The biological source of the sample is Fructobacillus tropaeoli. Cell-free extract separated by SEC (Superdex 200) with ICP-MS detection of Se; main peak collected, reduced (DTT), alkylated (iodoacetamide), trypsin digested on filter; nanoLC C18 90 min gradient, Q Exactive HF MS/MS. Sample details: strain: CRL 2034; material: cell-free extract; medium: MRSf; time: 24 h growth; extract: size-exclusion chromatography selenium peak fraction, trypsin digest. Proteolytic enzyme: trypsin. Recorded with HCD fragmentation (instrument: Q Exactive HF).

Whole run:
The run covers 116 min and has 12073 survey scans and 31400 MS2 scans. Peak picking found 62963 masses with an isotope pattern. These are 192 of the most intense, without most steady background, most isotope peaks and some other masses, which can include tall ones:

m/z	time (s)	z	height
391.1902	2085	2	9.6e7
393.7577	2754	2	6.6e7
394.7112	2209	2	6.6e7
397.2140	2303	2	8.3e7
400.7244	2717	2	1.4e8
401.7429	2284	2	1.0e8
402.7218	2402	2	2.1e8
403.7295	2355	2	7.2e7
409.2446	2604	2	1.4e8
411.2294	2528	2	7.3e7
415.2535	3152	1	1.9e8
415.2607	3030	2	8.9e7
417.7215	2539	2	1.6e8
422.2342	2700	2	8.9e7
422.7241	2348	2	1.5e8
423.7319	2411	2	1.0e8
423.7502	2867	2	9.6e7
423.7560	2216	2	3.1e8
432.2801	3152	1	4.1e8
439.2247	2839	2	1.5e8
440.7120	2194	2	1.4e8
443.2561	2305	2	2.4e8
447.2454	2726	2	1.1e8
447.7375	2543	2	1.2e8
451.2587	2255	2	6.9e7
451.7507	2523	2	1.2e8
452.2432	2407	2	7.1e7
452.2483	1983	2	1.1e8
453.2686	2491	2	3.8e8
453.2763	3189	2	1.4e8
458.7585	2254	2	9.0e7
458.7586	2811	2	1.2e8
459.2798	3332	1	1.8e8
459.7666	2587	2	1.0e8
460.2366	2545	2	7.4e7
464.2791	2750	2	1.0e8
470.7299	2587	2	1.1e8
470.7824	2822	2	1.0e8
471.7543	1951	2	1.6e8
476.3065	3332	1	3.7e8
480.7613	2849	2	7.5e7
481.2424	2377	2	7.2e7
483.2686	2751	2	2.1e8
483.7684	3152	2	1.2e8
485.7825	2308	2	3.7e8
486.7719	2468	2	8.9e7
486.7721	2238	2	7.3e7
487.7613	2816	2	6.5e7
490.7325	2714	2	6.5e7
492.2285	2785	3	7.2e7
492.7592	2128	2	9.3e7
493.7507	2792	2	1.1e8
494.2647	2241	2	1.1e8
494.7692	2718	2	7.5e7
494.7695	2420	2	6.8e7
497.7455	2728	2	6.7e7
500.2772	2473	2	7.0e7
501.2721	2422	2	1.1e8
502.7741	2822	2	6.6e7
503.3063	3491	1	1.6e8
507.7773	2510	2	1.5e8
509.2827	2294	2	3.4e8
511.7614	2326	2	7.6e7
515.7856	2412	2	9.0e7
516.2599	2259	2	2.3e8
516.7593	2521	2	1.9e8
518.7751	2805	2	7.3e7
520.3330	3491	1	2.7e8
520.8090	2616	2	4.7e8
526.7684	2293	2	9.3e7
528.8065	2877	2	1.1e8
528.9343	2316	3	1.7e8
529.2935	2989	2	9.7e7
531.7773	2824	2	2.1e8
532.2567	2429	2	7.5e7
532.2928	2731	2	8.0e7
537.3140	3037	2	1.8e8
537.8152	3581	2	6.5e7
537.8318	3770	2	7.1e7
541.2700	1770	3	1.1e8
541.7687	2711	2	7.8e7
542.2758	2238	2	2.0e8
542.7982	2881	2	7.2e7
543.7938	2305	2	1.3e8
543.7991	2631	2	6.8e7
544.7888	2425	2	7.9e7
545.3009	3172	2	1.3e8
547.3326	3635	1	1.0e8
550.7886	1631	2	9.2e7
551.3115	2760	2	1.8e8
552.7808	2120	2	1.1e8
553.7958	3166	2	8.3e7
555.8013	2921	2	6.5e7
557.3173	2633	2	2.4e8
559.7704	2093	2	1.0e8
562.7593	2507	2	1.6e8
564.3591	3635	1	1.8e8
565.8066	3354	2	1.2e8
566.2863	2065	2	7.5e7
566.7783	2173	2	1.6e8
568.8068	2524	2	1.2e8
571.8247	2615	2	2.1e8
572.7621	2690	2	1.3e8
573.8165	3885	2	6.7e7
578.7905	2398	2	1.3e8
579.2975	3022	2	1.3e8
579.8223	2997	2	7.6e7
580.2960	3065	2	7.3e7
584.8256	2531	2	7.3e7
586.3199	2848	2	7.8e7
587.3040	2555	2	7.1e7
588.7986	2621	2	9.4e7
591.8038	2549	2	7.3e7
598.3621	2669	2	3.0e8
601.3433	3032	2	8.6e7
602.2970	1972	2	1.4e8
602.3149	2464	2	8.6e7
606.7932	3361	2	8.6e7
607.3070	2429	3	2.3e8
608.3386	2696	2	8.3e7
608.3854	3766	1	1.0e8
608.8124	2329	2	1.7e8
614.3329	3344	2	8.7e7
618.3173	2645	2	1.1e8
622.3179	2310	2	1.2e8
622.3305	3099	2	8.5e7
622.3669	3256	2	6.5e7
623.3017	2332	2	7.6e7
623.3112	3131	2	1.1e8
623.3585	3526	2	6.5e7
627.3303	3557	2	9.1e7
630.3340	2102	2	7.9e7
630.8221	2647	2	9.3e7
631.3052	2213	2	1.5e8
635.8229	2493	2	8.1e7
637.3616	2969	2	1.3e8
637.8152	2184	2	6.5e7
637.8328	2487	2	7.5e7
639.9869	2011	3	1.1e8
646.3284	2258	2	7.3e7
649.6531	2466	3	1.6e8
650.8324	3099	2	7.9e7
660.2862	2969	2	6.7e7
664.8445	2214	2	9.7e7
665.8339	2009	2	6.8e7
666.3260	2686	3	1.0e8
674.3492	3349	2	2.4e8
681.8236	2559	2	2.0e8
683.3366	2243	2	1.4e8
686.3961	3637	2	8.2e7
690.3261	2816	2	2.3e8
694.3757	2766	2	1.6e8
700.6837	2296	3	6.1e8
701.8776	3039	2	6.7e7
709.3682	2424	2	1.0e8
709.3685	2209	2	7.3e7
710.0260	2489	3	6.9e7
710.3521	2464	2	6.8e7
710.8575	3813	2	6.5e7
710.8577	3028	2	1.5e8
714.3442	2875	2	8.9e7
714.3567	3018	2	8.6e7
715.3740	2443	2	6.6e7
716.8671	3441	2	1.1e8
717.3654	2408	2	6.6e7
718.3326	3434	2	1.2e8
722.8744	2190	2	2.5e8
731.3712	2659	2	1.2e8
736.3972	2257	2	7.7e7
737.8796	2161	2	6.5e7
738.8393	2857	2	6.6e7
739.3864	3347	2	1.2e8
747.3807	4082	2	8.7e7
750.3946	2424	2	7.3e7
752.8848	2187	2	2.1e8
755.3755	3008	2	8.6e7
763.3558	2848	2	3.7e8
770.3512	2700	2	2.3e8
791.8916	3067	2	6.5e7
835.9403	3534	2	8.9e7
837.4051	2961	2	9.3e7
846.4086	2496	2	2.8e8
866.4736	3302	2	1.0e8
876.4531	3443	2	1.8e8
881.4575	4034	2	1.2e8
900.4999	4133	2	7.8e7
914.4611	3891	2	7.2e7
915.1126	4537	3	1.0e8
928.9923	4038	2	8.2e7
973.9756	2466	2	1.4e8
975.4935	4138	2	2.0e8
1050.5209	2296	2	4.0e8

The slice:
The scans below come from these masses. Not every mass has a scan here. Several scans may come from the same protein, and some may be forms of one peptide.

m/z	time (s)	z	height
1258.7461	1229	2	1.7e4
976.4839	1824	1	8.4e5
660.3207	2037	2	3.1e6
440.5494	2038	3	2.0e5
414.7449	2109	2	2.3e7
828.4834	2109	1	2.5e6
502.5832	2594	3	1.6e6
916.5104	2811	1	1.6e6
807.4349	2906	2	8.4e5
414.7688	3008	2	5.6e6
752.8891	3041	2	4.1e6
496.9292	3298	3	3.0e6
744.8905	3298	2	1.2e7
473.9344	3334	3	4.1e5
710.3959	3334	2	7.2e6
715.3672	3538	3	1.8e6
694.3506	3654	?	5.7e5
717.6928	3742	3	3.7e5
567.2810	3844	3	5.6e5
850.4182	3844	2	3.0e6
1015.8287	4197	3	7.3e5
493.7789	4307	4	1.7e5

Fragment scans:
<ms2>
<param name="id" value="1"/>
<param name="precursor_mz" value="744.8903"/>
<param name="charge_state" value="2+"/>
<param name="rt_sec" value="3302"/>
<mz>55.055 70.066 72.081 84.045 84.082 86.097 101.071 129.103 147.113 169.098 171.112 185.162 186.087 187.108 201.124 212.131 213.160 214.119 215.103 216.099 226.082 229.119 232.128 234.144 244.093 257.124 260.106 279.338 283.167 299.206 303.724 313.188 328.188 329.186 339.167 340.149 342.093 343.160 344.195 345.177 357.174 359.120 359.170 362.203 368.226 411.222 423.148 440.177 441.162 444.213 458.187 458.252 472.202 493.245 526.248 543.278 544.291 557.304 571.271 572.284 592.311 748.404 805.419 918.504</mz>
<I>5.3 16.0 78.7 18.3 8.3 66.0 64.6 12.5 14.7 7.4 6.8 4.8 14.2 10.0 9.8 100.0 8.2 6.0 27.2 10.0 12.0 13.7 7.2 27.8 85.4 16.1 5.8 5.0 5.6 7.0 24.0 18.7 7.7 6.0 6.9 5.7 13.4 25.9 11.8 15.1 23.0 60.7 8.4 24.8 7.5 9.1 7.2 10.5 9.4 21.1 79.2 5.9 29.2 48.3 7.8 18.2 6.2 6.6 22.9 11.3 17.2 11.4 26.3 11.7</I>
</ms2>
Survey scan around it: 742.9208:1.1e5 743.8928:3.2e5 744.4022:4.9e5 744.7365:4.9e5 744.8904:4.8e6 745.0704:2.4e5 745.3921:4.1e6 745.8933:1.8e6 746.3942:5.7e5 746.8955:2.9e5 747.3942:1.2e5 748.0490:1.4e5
ID: VDQDIIGGVVMQSK
Probability correct: 99%
Could also be: none close
Labelled peaks: int DQ = 244.093, b4 = 458.187, immonium V = 72.081, immonium L/I = 86.097, immonium Q = 101.071, int DQD = 359.120, y4 = 493.245, int DQDI = 472.202, y2 = 234.144, b2 = 215.103, y8 = 805.419, b3 = 343.160, y3 = 362.203, int QDI = 357.174, b5 = 571.271, int GGVV = 313.188, immonium Q-NH3 = 84.045, a5 = 543.278, y5 = 592.311, y3-NH3 = 345.177, y1 = 147.113, int DI = 229.119, y1-H2O = 129.103, y3-H2O = 344.195, y9 = 918.504, y7 = 748.404, b4-H2O = 440.177, a2 = 187.108, int QS = 216.099, int DI-CO = 201.124, b4-NH3 = 441.162, immonium K-NH3 = 84.082, int IG = 171.112, int GGV = 214.119, int MQ = 260.106

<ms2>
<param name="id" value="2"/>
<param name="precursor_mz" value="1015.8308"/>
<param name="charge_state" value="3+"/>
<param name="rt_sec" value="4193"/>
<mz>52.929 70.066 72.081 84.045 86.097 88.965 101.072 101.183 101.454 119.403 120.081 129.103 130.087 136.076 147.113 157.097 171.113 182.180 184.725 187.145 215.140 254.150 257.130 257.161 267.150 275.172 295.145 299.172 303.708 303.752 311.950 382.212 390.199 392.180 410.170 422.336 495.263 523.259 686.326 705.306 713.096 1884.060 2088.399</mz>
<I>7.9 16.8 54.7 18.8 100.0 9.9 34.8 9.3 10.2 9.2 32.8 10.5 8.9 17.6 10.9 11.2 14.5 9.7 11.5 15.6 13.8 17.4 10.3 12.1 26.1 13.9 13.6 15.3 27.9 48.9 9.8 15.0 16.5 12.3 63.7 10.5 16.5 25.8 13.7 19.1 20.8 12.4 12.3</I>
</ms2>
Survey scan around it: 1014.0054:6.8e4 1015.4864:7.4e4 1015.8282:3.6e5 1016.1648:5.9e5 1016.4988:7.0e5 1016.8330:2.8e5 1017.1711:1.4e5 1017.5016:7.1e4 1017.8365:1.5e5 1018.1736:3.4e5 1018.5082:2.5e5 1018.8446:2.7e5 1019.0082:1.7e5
ID: FFDLYQQSQGIQAVTITTAVEADEDQK
Probability correct: 90%
Could also be: none close
Labelled peaks: immonium L/I = 86.097, b3 = 410.170, immonium V = 72.081, immonium Q = 101.072, immonium F = 120.081, a2 = 267.150, b4 = 523.259, y6 = 705.306, immonium E-H2O = 84.045, immonium Y = 136.076, y3 = 390.199, a4 = 495.263, int TI-CO = 187.145, int QGI = 299.172, int GI = 171.113, y2 = 275.172, int TI = 215.140, b5 = 686.326, b2 = 295.145, int DLY = 392.180, y2-H2O = 257.161, y1 = 147.113, y1-H2O = 129.103, y1-NH3 = 130.087

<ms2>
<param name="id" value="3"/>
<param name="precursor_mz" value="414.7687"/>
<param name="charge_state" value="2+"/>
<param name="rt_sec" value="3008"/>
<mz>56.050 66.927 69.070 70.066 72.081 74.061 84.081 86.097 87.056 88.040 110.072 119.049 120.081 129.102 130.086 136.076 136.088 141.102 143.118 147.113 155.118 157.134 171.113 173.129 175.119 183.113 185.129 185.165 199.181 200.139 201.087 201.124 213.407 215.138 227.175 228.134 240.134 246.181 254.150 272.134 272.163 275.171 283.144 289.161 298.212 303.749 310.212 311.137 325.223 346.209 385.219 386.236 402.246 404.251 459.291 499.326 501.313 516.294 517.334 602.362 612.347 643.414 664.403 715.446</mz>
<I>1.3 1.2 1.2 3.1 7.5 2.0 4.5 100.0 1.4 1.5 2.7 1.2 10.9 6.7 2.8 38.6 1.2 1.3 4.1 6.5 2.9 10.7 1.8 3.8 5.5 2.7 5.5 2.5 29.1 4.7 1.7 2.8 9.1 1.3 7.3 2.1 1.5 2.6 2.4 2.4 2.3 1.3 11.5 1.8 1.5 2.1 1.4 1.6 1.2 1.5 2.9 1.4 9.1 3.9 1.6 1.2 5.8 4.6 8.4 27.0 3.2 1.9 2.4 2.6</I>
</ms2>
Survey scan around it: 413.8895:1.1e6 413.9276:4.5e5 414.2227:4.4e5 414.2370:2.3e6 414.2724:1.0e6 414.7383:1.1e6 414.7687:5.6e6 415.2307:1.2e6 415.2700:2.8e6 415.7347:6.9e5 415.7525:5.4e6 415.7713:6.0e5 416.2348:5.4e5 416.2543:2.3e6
ID: LLTVLNR
Probability correct: 99%
Could also be: none close
Labelled peaks: immonium L/I = 86.097, a2 = 199.181, y5 = 602.362, y3 = 402.246, immonium V = 72.081, b2 = 227.175, y4 = 501.313, y1 = 175.119, int LN-CO = 200.139, int TV-CO = 173.129, y3-NH3 = 385.219, int TV = 201.124, int TV-H2O = 183.113, y6 = 715.446, y2-NH3 = 272.134, int LN = 228.134, immonium T = 74.061, y2 = 289.161, b3-H2O = 310.212, immonium N = 87.056, int LT = 215.138

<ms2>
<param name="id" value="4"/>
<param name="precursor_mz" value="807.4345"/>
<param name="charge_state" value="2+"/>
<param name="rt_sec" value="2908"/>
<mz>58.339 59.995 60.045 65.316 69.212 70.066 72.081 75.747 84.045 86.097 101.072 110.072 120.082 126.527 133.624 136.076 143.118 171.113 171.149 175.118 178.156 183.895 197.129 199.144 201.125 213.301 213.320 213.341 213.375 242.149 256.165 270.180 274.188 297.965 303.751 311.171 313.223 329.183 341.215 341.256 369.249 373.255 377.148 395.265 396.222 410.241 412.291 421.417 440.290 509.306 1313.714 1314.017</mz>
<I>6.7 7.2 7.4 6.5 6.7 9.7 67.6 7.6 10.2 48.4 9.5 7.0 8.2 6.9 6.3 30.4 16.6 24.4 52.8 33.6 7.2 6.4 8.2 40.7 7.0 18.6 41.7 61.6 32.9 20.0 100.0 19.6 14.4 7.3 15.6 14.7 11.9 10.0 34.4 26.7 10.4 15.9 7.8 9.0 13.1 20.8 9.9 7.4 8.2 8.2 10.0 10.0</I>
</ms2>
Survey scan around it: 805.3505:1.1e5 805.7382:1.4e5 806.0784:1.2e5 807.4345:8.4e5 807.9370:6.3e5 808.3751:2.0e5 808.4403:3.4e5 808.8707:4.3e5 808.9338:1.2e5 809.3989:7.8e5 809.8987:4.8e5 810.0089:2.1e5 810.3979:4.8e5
ID: unassigned

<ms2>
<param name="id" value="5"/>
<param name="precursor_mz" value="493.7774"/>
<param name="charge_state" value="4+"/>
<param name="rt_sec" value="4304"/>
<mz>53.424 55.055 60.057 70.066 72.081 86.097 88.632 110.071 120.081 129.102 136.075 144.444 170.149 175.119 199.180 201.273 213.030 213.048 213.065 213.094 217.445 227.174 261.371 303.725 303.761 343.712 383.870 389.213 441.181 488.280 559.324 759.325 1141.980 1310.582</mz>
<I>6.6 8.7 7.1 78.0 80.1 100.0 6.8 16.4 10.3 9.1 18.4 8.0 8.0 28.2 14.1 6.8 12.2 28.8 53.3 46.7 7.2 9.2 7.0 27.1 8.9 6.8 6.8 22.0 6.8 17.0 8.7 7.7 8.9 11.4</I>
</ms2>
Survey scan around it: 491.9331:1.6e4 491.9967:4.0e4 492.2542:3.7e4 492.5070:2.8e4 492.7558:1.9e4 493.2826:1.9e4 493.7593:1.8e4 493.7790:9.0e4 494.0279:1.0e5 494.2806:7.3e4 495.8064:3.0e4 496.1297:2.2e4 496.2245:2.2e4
ID: ILLAHHHFAYLPAVVDR
Probability correct: 80%
Could also be: none close
Labelled peaks: immonium L/I = 86.097, immonium V = 72.081, immonium P = 70.066, y1 = 175.119, y3 = 389.213, immonium Y = 136.075, y4 = 488.280, immonium H = 110.071, a2 = 199.180, immonium F = 120.081, b2 = 227.174, y5 = 559.324

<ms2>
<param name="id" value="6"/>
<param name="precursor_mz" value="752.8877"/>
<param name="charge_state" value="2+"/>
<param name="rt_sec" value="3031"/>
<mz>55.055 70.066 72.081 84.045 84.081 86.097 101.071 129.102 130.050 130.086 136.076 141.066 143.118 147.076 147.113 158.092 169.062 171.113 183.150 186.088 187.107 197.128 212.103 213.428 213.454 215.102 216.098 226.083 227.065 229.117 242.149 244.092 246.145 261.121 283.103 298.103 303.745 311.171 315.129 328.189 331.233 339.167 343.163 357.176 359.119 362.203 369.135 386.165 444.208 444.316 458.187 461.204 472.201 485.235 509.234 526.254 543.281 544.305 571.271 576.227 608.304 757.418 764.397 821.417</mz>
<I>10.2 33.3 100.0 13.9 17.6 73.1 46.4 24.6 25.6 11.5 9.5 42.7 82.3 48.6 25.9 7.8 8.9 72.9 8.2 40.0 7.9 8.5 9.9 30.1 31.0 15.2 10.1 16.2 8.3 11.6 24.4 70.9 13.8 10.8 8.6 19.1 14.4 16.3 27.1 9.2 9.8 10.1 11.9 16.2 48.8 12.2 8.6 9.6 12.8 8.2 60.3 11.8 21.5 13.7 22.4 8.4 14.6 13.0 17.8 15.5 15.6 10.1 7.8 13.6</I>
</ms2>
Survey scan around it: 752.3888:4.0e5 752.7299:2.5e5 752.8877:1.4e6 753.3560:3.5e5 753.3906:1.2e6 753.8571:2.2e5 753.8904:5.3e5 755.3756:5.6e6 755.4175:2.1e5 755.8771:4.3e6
Against scan 1, this peptide measures about 15.99 Da heavier. The peaks in common include that scan's b2, b3, b4, b5, y1 and y3. Shifted by that mass: that scan's y4 to 509.234, y5 to 608.304, y7 to 764.397, y8 to 821.417.
ID: VDQDIIGGVVM(+15.99)QSK
Probability correct: 99%
Could also be: none close
Labelled peaks: immonium V = 72.081, immonium L/I = 86.097, b4 = 458.187, int DQD = 359.119, immonium Q = 101.071, y1 = 147.113, y1-H2O = 129.102, y4 = 509.234, int DQDI = 472.201, b5 = 571.271, immonium K-NH3 = 84.081, int QDI = 357.176, y5 = 608.304, b2 = 215.102, immonium Q-NH3 = 84.045, y8 = 821.417, y5-CH4SO = 544.305, y3 = 362.203, b3 = 343.163, y1-NH3 = 130.086, y8-CH4SO = 757.418, a2 = 187.107, y7 = 764.397

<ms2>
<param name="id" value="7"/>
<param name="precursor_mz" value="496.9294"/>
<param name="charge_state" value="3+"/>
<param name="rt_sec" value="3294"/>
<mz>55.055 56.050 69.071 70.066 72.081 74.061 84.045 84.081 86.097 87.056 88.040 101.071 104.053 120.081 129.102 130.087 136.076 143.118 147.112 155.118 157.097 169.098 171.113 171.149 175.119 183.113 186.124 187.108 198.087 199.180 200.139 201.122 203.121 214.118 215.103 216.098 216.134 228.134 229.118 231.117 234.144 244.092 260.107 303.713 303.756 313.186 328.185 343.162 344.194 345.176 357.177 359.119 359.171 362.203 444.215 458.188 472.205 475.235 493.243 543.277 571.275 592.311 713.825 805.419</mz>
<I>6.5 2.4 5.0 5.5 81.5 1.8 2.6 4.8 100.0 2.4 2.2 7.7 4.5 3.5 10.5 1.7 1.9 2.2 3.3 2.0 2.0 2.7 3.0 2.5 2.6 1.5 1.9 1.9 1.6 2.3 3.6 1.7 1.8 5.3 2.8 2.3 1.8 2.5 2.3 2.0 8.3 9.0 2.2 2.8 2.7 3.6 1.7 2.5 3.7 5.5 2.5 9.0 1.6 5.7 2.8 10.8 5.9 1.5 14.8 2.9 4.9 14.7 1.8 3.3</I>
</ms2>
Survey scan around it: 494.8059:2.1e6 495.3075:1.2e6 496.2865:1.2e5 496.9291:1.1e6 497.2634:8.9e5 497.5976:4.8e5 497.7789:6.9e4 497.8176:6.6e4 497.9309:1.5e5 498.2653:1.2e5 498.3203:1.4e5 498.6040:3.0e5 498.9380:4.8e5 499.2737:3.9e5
Same neutral mass as scan 1, at another charge and at about the same time. Shared peaks include that scan's b4, b5, y1, y2, y3, y4, y5 and y8.
ID: VDQDIIGGVVMQSK
Probability correct: 99%
Could also be: none close
Labelled peaks: immonium L/I = 86.097, immonium V = 72.081, y4 = 493.243, y5 = 592.311, b4 = 458.188, y1-H2O = 129.102, int DQD = 359.119, int DQ = 244.092, y2 = 234.144, immonium Q = 101.071, int DQDI = 472.205, y3 = 362.203, y3-NH3 = 345.176, int GGV = 214.118, b5 = 571.275, immonium K-NH3 = 84.081, immonium M = 104.053, y3-H2O = 344.194, int GGVV = 313.186, y1 = 147.112, y8 = 805.419, int IG = 171.113, a5 = 543.277, b2 = 215.103, immonium Q-NH3 = 84.045, b3 = 343.162, int QDI = 357.177, int IGG = 228.134, int DI = 229.118, int QS = 216.098, int IG-CO = 143.118, immonium D = 88.040, int MQ = 260.107, int GV = 157.097, int VM = 231.117, a2 = 187.108, y2-H2O = 216.134, y1++ = 74.061, int VM-CO = 203.121, int DI-CO = 201.122, y1-NH3 = 130.087, int QS-H2O = 198.087, y4-H2O = 475.235

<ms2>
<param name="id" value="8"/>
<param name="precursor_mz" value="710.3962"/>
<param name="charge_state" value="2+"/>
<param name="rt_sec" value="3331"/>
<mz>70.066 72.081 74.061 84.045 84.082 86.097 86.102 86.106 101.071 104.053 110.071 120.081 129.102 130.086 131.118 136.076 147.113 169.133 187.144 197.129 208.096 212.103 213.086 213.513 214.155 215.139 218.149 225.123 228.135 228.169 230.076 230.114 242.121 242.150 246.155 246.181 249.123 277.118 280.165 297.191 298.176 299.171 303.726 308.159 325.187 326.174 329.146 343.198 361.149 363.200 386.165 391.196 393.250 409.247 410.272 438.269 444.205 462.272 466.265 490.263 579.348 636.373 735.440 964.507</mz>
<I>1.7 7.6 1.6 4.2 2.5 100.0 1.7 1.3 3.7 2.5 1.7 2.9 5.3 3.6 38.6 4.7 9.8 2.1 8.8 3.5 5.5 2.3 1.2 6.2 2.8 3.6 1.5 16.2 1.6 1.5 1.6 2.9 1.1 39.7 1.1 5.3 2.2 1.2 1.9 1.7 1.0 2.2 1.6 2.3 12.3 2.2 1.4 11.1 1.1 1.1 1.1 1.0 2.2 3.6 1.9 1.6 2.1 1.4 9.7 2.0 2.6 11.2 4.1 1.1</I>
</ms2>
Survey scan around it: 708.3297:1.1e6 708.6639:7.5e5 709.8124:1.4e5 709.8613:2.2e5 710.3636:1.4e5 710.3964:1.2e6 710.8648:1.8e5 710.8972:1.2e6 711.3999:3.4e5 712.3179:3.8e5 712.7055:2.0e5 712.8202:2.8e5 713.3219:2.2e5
ID: LQTINDVGLGYVK
Probability correct: 99%
Could also be: none close
Labelled peaks: immonium L/I = 86.097, b2 = 242.150, b2-NH3 = 225.123, b3-H2O = 325.187, y6 = 636.373, b3 = 343.198, y1 = 147.113, y4 = 466.265, int TI-CO = 187.144, immonium V = 72.081, y1-H2O = 129.102, y2 = 246.181, immonium Y = 136.076, immonium Q-NH3 = 84.045, y7 = 735.440, immonium Q = 101.071, int TI = 215.139, y1-NH3 = 130.086, y3 = 409.247, int TI-H2O = 197.129, int QT = 230.114, a2 = 214.155, y5 = 579.348, immonium K-NH3 = 84.082, int QT-H2O = 212.103, b3-NH3 = 326.174, int TIND = 444.205, immonium T = 74.061, b4-H2O = 438.269, int IN = 228.135, int ND = 230.076, y2-H2O = 228.169, int NDV = 329.146, y9 = 964.507, int NDVG = 386.165, int GLGY = 391.196

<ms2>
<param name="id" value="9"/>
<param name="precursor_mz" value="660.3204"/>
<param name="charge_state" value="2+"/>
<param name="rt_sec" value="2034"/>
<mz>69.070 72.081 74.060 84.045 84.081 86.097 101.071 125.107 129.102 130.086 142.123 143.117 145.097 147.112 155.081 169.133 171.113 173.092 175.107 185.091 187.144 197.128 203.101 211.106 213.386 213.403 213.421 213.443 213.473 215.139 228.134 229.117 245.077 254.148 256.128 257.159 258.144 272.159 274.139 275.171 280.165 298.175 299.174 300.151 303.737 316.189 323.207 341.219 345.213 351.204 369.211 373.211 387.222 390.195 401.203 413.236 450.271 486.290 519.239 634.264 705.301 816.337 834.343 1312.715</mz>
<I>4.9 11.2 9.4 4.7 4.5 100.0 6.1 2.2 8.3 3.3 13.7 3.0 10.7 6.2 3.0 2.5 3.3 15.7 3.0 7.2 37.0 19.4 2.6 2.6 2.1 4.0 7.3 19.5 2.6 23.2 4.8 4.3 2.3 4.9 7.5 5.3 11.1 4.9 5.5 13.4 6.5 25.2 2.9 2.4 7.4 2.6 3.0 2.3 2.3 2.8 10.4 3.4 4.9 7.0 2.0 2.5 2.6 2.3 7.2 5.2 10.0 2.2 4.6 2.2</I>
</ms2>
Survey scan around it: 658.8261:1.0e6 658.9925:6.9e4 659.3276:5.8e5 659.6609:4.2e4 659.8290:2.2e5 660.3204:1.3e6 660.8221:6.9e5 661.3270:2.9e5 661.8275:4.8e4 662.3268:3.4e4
Compared with scan 2, the neutral mass is about 1725.84 Da lighter. Recurring here: scan 2's y1, y2, y3 and y6.
ID: ITTAVEADEDQK
Probability correct: 99%
Could also be: none close
Labelled peaks: immonium L/I = 86.097, a2 = 187.144, b3-H2O = 298.175, b2 = 215.139, b2-H2O = 197.128, int TA = 173.092, y2 = 275.171, immonium V = 72.081, y2-NH3 = 258.144, int TA-CO = 145.097, b4-H2O = 369.211, y6 = 705.301, immonium T = 74.060, y1-H2O = 129.102, int TTA-H2O = 256.128, y4 = 519.239, int TT-H2O = 185.091, y3 = 390.195, y1 = 147.112, immonium Q = 101.071, int TTA = 274.139, y2-H2O = 257.159, y5 = 634.264, b4 = 387.222, int TAV-H2O = 254.148, int TAV = 272.159, immonium E-H2O = 84.045, y7 = 834.343, immonium K-NH3 = 84.081, int VE = 229.117, int AV = 171.113, y1-NH3 = 130.086, int AV-CO = 143.117, int TT-CO = 175.107, int TA-H2O = 155.081, b3 = 316.189, int VE-H2O = 211.106, int TT = 203.101, b5 = 486.290, int DE = 245.077, y7-H2O = 816.337, int TAVE = 401.203

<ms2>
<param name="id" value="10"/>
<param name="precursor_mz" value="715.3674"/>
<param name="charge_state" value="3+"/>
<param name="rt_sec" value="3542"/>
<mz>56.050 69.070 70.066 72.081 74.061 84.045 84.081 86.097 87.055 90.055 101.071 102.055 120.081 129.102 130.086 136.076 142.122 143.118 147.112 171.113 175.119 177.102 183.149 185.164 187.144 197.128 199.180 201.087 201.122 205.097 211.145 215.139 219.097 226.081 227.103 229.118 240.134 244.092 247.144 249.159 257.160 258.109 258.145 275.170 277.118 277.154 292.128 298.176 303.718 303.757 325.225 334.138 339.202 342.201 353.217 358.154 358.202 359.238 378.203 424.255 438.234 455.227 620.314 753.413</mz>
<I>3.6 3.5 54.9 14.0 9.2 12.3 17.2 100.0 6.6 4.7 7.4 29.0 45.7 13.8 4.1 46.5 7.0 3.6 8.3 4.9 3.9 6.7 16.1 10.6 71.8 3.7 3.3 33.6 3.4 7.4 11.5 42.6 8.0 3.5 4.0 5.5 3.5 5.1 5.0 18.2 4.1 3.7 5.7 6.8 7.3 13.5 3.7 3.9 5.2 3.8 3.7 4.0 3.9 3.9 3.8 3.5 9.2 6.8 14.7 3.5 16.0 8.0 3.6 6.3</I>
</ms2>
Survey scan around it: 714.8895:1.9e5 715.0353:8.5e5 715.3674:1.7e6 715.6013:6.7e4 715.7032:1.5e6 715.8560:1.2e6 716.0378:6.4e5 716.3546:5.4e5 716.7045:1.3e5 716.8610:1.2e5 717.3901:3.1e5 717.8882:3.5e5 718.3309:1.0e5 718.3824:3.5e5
ID: TIYILDEPTTGLHTDDIAR
Probability correct: 45%
Could also be: LTYSGNSTNEPLITTLYQK at M+1 (prob. 10%)
Labelled peaks (best match): immonium L/I = 86.097, a2 = 187.144, immonium P = 70.066, immonium Y = 136.076, b2 = 215.139, immonium E = 102.055, int IY-CO = 249.159, b3 = 378.203, int IY = 277.154, immonium E-H2O = 84.045, a1 = 74.061, y3 = 359.238, int LD = 229.118, int GL = 171.113, int EP = 227.103, y1 = 175.119, int ILD = 342.201, b2-H2O = 197.128, int GL-CO = 143.118, int LD-CO = 201.122

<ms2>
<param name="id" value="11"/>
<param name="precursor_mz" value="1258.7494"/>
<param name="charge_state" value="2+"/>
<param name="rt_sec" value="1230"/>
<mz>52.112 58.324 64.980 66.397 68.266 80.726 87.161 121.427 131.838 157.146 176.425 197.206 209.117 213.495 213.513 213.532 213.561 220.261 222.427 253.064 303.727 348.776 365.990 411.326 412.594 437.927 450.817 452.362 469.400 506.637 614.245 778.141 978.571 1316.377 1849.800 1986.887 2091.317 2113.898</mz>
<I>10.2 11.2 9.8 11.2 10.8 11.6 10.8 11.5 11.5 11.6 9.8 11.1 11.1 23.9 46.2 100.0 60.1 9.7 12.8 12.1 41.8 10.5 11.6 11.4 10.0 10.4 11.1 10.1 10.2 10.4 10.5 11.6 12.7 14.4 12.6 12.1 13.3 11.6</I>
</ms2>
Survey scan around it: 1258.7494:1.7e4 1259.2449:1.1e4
ID: not identified

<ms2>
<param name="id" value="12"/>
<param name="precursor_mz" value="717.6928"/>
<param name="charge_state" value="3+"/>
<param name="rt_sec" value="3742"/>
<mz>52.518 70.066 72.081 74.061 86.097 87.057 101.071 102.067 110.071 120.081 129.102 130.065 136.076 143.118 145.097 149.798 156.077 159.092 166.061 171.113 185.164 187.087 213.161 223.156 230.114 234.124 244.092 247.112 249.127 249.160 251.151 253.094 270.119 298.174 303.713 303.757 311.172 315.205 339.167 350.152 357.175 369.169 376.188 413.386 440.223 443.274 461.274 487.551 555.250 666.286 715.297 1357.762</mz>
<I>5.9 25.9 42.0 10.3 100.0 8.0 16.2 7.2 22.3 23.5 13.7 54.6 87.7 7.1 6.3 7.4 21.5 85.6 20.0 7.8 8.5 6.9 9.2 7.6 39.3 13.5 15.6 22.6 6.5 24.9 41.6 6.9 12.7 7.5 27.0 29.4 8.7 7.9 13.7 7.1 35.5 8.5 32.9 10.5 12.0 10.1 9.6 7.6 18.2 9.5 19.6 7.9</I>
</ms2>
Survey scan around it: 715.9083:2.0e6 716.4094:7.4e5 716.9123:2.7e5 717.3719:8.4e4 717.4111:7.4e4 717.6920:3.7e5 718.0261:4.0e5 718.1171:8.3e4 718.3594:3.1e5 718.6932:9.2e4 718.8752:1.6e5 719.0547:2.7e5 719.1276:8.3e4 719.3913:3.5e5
ID: unidentified

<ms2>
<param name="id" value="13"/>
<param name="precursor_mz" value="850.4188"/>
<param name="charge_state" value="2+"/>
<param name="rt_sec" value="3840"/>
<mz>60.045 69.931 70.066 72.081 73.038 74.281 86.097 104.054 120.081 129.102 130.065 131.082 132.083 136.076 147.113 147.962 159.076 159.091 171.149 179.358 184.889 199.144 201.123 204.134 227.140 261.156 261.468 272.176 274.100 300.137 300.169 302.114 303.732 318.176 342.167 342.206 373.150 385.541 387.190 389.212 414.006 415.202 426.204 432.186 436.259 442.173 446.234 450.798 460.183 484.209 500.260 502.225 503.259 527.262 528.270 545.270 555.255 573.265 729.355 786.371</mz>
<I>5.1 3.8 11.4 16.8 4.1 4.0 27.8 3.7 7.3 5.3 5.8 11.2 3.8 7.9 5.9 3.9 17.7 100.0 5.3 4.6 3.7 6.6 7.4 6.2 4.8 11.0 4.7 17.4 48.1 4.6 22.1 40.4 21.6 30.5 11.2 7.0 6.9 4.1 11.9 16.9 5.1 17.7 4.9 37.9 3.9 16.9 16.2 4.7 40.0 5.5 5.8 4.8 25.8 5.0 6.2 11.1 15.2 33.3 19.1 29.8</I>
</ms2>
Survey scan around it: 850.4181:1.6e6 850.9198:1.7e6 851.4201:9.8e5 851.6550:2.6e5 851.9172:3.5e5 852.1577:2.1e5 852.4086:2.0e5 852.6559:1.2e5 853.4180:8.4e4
ID: SADWLIDLGPEGGAGGGK
Probability correct: 99%
Could also be: none close
Labelled peaks: immonium W = 159.091, b3 = 274.100, int DW = 302.114, b4 = 460.183, a4 = 432.186, b5 = 573.265, y4 = 318.176, y10 = 786.371, immonium L/I = 86.097, y7 = 503.259, int WL = 300.169, y9 = 729.355, b2 = 159.076, int WL-CO = 272.176, y5 = 389.212, b4-H2O = 442.173, y6 = 446.234, b5-H2O = 555.255, immonium P = 70.066, a2 = 131.082, a5 = 545.270, y3 = 261.156, int ADW = 373.150, y2 = 204.134, y1 = 147.113, y1-H2O = 129.102, a1 = 60.045

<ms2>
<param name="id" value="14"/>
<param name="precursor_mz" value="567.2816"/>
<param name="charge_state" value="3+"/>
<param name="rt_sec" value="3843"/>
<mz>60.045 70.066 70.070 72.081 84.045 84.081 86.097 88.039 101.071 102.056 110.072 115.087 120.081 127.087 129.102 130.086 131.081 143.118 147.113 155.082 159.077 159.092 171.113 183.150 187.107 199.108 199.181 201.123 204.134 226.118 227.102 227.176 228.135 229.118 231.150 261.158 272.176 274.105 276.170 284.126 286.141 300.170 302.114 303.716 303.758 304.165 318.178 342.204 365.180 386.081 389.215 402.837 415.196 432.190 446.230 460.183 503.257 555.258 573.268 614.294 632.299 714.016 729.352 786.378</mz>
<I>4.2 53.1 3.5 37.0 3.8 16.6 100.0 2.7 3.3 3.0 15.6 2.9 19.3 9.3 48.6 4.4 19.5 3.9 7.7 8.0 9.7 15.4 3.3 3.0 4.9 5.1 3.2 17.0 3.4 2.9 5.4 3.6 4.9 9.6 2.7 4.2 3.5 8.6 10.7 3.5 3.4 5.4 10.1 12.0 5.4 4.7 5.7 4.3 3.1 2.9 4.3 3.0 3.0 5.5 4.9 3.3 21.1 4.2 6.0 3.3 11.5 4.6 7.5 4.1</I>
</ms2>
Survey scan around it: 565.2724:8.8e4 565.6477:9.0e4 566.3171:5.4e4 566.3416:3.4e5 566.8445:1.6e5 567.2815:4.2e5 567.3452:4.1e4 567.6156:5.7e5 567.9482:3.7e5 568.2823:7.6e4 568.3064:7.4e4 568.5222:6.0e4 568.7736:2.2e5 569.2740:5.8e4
Same neutral mass as scan 13, at another charge and at about the same time. The peaks in common include scan 13's y2, y3, y4, y5, y6, y7, y9 and y10.
ID: SADWLIDLGPEGGAGGGK
Probability correct: 99%
Could also be: none close
Labelled peaks: immonium L/I = 86.097, immonium P = 70.066, y1-H2O = 129.102, y7 = 503.257, y3++ = 131.081, int ID-CO = 201.123, immonium K-NH3 = 84.081, immonium W = 159.092, y8 = 632.299, int DW = 302.114, b2 = 159.077, int ID = 229.118, int GP-CO = 127.087, b3 = 274.105, int GP = 155.082, y1 = 147.113, y9 = 729.352, b5 = 573.268, y4 = 318.178, a4 = 432.190, int WL = 300.170, int PE = 227.102, int PE-CO = 199.108, y6 = 446.230, y2-NH3 = 187.107, y1-NH3 = 130.086, y5 = 389.215, int LID = 342.204, y3 = 261.158, b5-H2O = 555.258, a1 = 60.045, y10 = 786.378, int LG-CO = 143.118, immonium E-H2O = 84.045, int LI = 227.176, int WL-CO = 272.176, int GPE = 284.126, y2 = 204.134, int DLG = 286.141, b4 = 460.183, y8-H2O = 614.294, int LG = 171.113, int LI-CO = 199.181, y9++ = 365.180, int DWL = 415.196, immonium E = 102.056, immonium D = 88.039

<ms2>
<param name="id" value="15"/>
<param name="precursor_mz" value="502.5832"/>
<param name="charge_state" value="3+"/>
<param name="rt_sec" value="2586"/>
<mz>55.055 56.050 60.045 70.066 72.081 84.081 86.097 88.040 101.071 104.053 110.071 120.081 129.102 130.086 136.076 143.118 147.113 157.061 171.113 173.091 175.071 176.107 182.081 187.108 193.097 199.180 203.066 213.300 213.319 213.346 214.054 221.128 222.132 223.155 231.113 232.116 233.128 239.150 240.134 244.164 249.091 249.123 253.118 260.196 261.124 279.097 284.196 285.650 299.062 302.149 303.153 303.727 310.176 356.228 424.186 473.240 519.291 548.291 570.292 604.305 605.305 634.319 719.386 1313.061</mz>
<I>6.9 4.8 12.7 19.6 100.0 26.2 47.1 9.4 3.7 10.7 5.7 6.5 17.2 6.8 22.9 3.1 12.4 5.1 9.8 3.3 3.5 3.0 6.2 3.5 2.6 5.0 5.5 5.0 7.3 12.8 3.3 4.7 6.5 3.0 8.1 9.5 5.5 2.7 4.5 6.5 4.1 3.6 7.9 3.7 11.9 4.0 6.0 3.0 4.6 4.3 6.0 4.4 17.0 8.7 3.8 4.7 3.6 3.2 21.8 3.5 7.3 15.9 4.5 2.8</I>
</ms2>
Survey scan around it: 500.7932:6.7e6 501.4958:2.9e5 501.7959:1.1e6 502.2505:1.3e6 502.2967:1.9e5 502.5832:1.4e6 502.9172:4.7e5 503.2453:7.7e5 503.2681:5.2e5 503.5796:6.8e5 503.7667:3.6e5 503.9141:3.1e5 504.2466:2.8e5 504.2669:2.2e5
ID: not identified

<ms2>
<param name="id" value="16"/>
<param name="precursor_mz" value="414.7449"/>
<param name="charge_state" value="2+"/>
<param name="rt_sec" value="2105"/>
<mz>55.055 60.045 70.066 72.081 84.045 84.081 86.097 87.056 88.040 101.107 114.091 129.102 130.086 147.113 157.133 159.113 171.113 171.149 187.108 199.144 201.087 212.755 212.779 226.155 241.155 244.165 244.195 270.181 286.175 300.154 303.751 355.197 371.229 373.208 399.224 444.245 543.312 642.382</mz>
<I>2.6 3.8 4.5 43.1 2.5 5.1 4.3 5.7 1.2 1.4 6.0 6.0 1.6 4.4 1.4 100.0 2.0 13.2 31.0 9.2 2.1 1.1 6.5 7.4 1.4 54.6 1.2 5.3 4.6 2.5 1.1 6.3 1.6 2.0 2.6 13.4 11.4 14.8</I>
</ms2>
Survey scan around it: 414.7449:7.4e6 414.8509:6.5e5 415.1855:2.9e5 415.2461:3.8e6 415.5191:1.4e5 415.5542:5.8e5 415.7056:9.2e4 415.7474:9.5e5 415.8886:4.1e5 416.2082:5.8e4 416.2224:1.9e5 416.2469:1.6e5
ID: SVVVAEPK
Probability correct: 99%
Could also be: none close
Labelled peaks: a2 = 159.113, y2 = 244.165, immonium V = 72.081, b2 = 187.108, y6 = 642.382, y4 = 444.245, int VV-CO = 171.149, y5 = 543.312, int VV = 199.144, y2-H2O = 226.155, y3-H2O = 355.197, y1-H2O = 129.102, int VVA = 270.181, immonium K-NH3 = 84.081, b3 = 286.175, immonium P = 70.066, y1 = 147.113, a1 = 60.045, int VVAE = 399.224, int VAE = 300.154, immonium E-H2O = 84.045, int AE = 201.087, int VA = 171.113, y3 = 373.208, y7++ = 371.229, y1-NH3 = 130.086, immonium K = 101.107

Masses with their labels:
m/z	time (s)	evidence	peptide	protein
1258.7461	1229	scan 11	unknown	-
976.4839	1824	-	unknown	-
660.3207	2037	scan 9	ITTAVEADEDQK	atpH
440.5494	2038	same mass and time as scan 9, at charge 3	ITTAVEADEDQK	atpH
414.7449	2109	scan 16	SVVVAEPK	atpH
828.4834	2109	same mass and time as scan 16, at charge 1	SVVVAEPK	atpH
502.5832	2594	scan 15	unknown	-
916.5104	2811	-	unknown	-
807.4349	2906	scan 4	unknown	-
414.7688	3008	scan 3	LLTVLNR	uvrA
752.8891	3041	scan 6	VDQDIIGGVVM(+15.99)QSK	atpH
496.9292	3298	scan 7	VDQDIIGGVVMQSK	atpH
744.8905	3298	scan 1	VDQDIIGGVVMQSK	atpH
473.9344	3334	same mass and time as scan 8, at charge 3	LQTINDVGLGYVK	uvrA
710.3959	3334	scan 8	LQTINDVGLGYVK	uvrA
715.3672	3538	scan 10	TIYILDEPTTGLHTDDIAR (only a guess)	uvrA, if the peptide is right
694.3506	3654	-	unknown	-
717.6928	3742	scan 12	unknown	-
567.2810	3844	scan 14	SADWLIDLGPEGGAGGGK	uvrA
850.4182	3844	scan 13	SADWLIDLGPEGGAGGGK	uvrA
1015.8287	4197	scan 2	FFDLYQQSQGIQAVTITTAVEADEDQK	atpH
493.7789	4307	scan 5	ILLAHHHFAYLPAVVDR (uncertain)	atpH, if the peptide is right

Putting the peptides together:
- Scans 1, 2, 6, 7, 9 and 16: 4 peptides of ATP synthase subunit delta (atpH, A0A3F3HAQ3). These scans cover residues 38-45, 98-124 and 146-159 of its 180 residues. Scan 5 may belong here too.
- Scans 3, 8, 13 and 14: 3 peptides of UvrABC system protein A (uvrA, A0ABN9YX64). These scans cover residues 816-828, 877-883 and 903-920 of its 962 residues. Scan 10 may belong here too.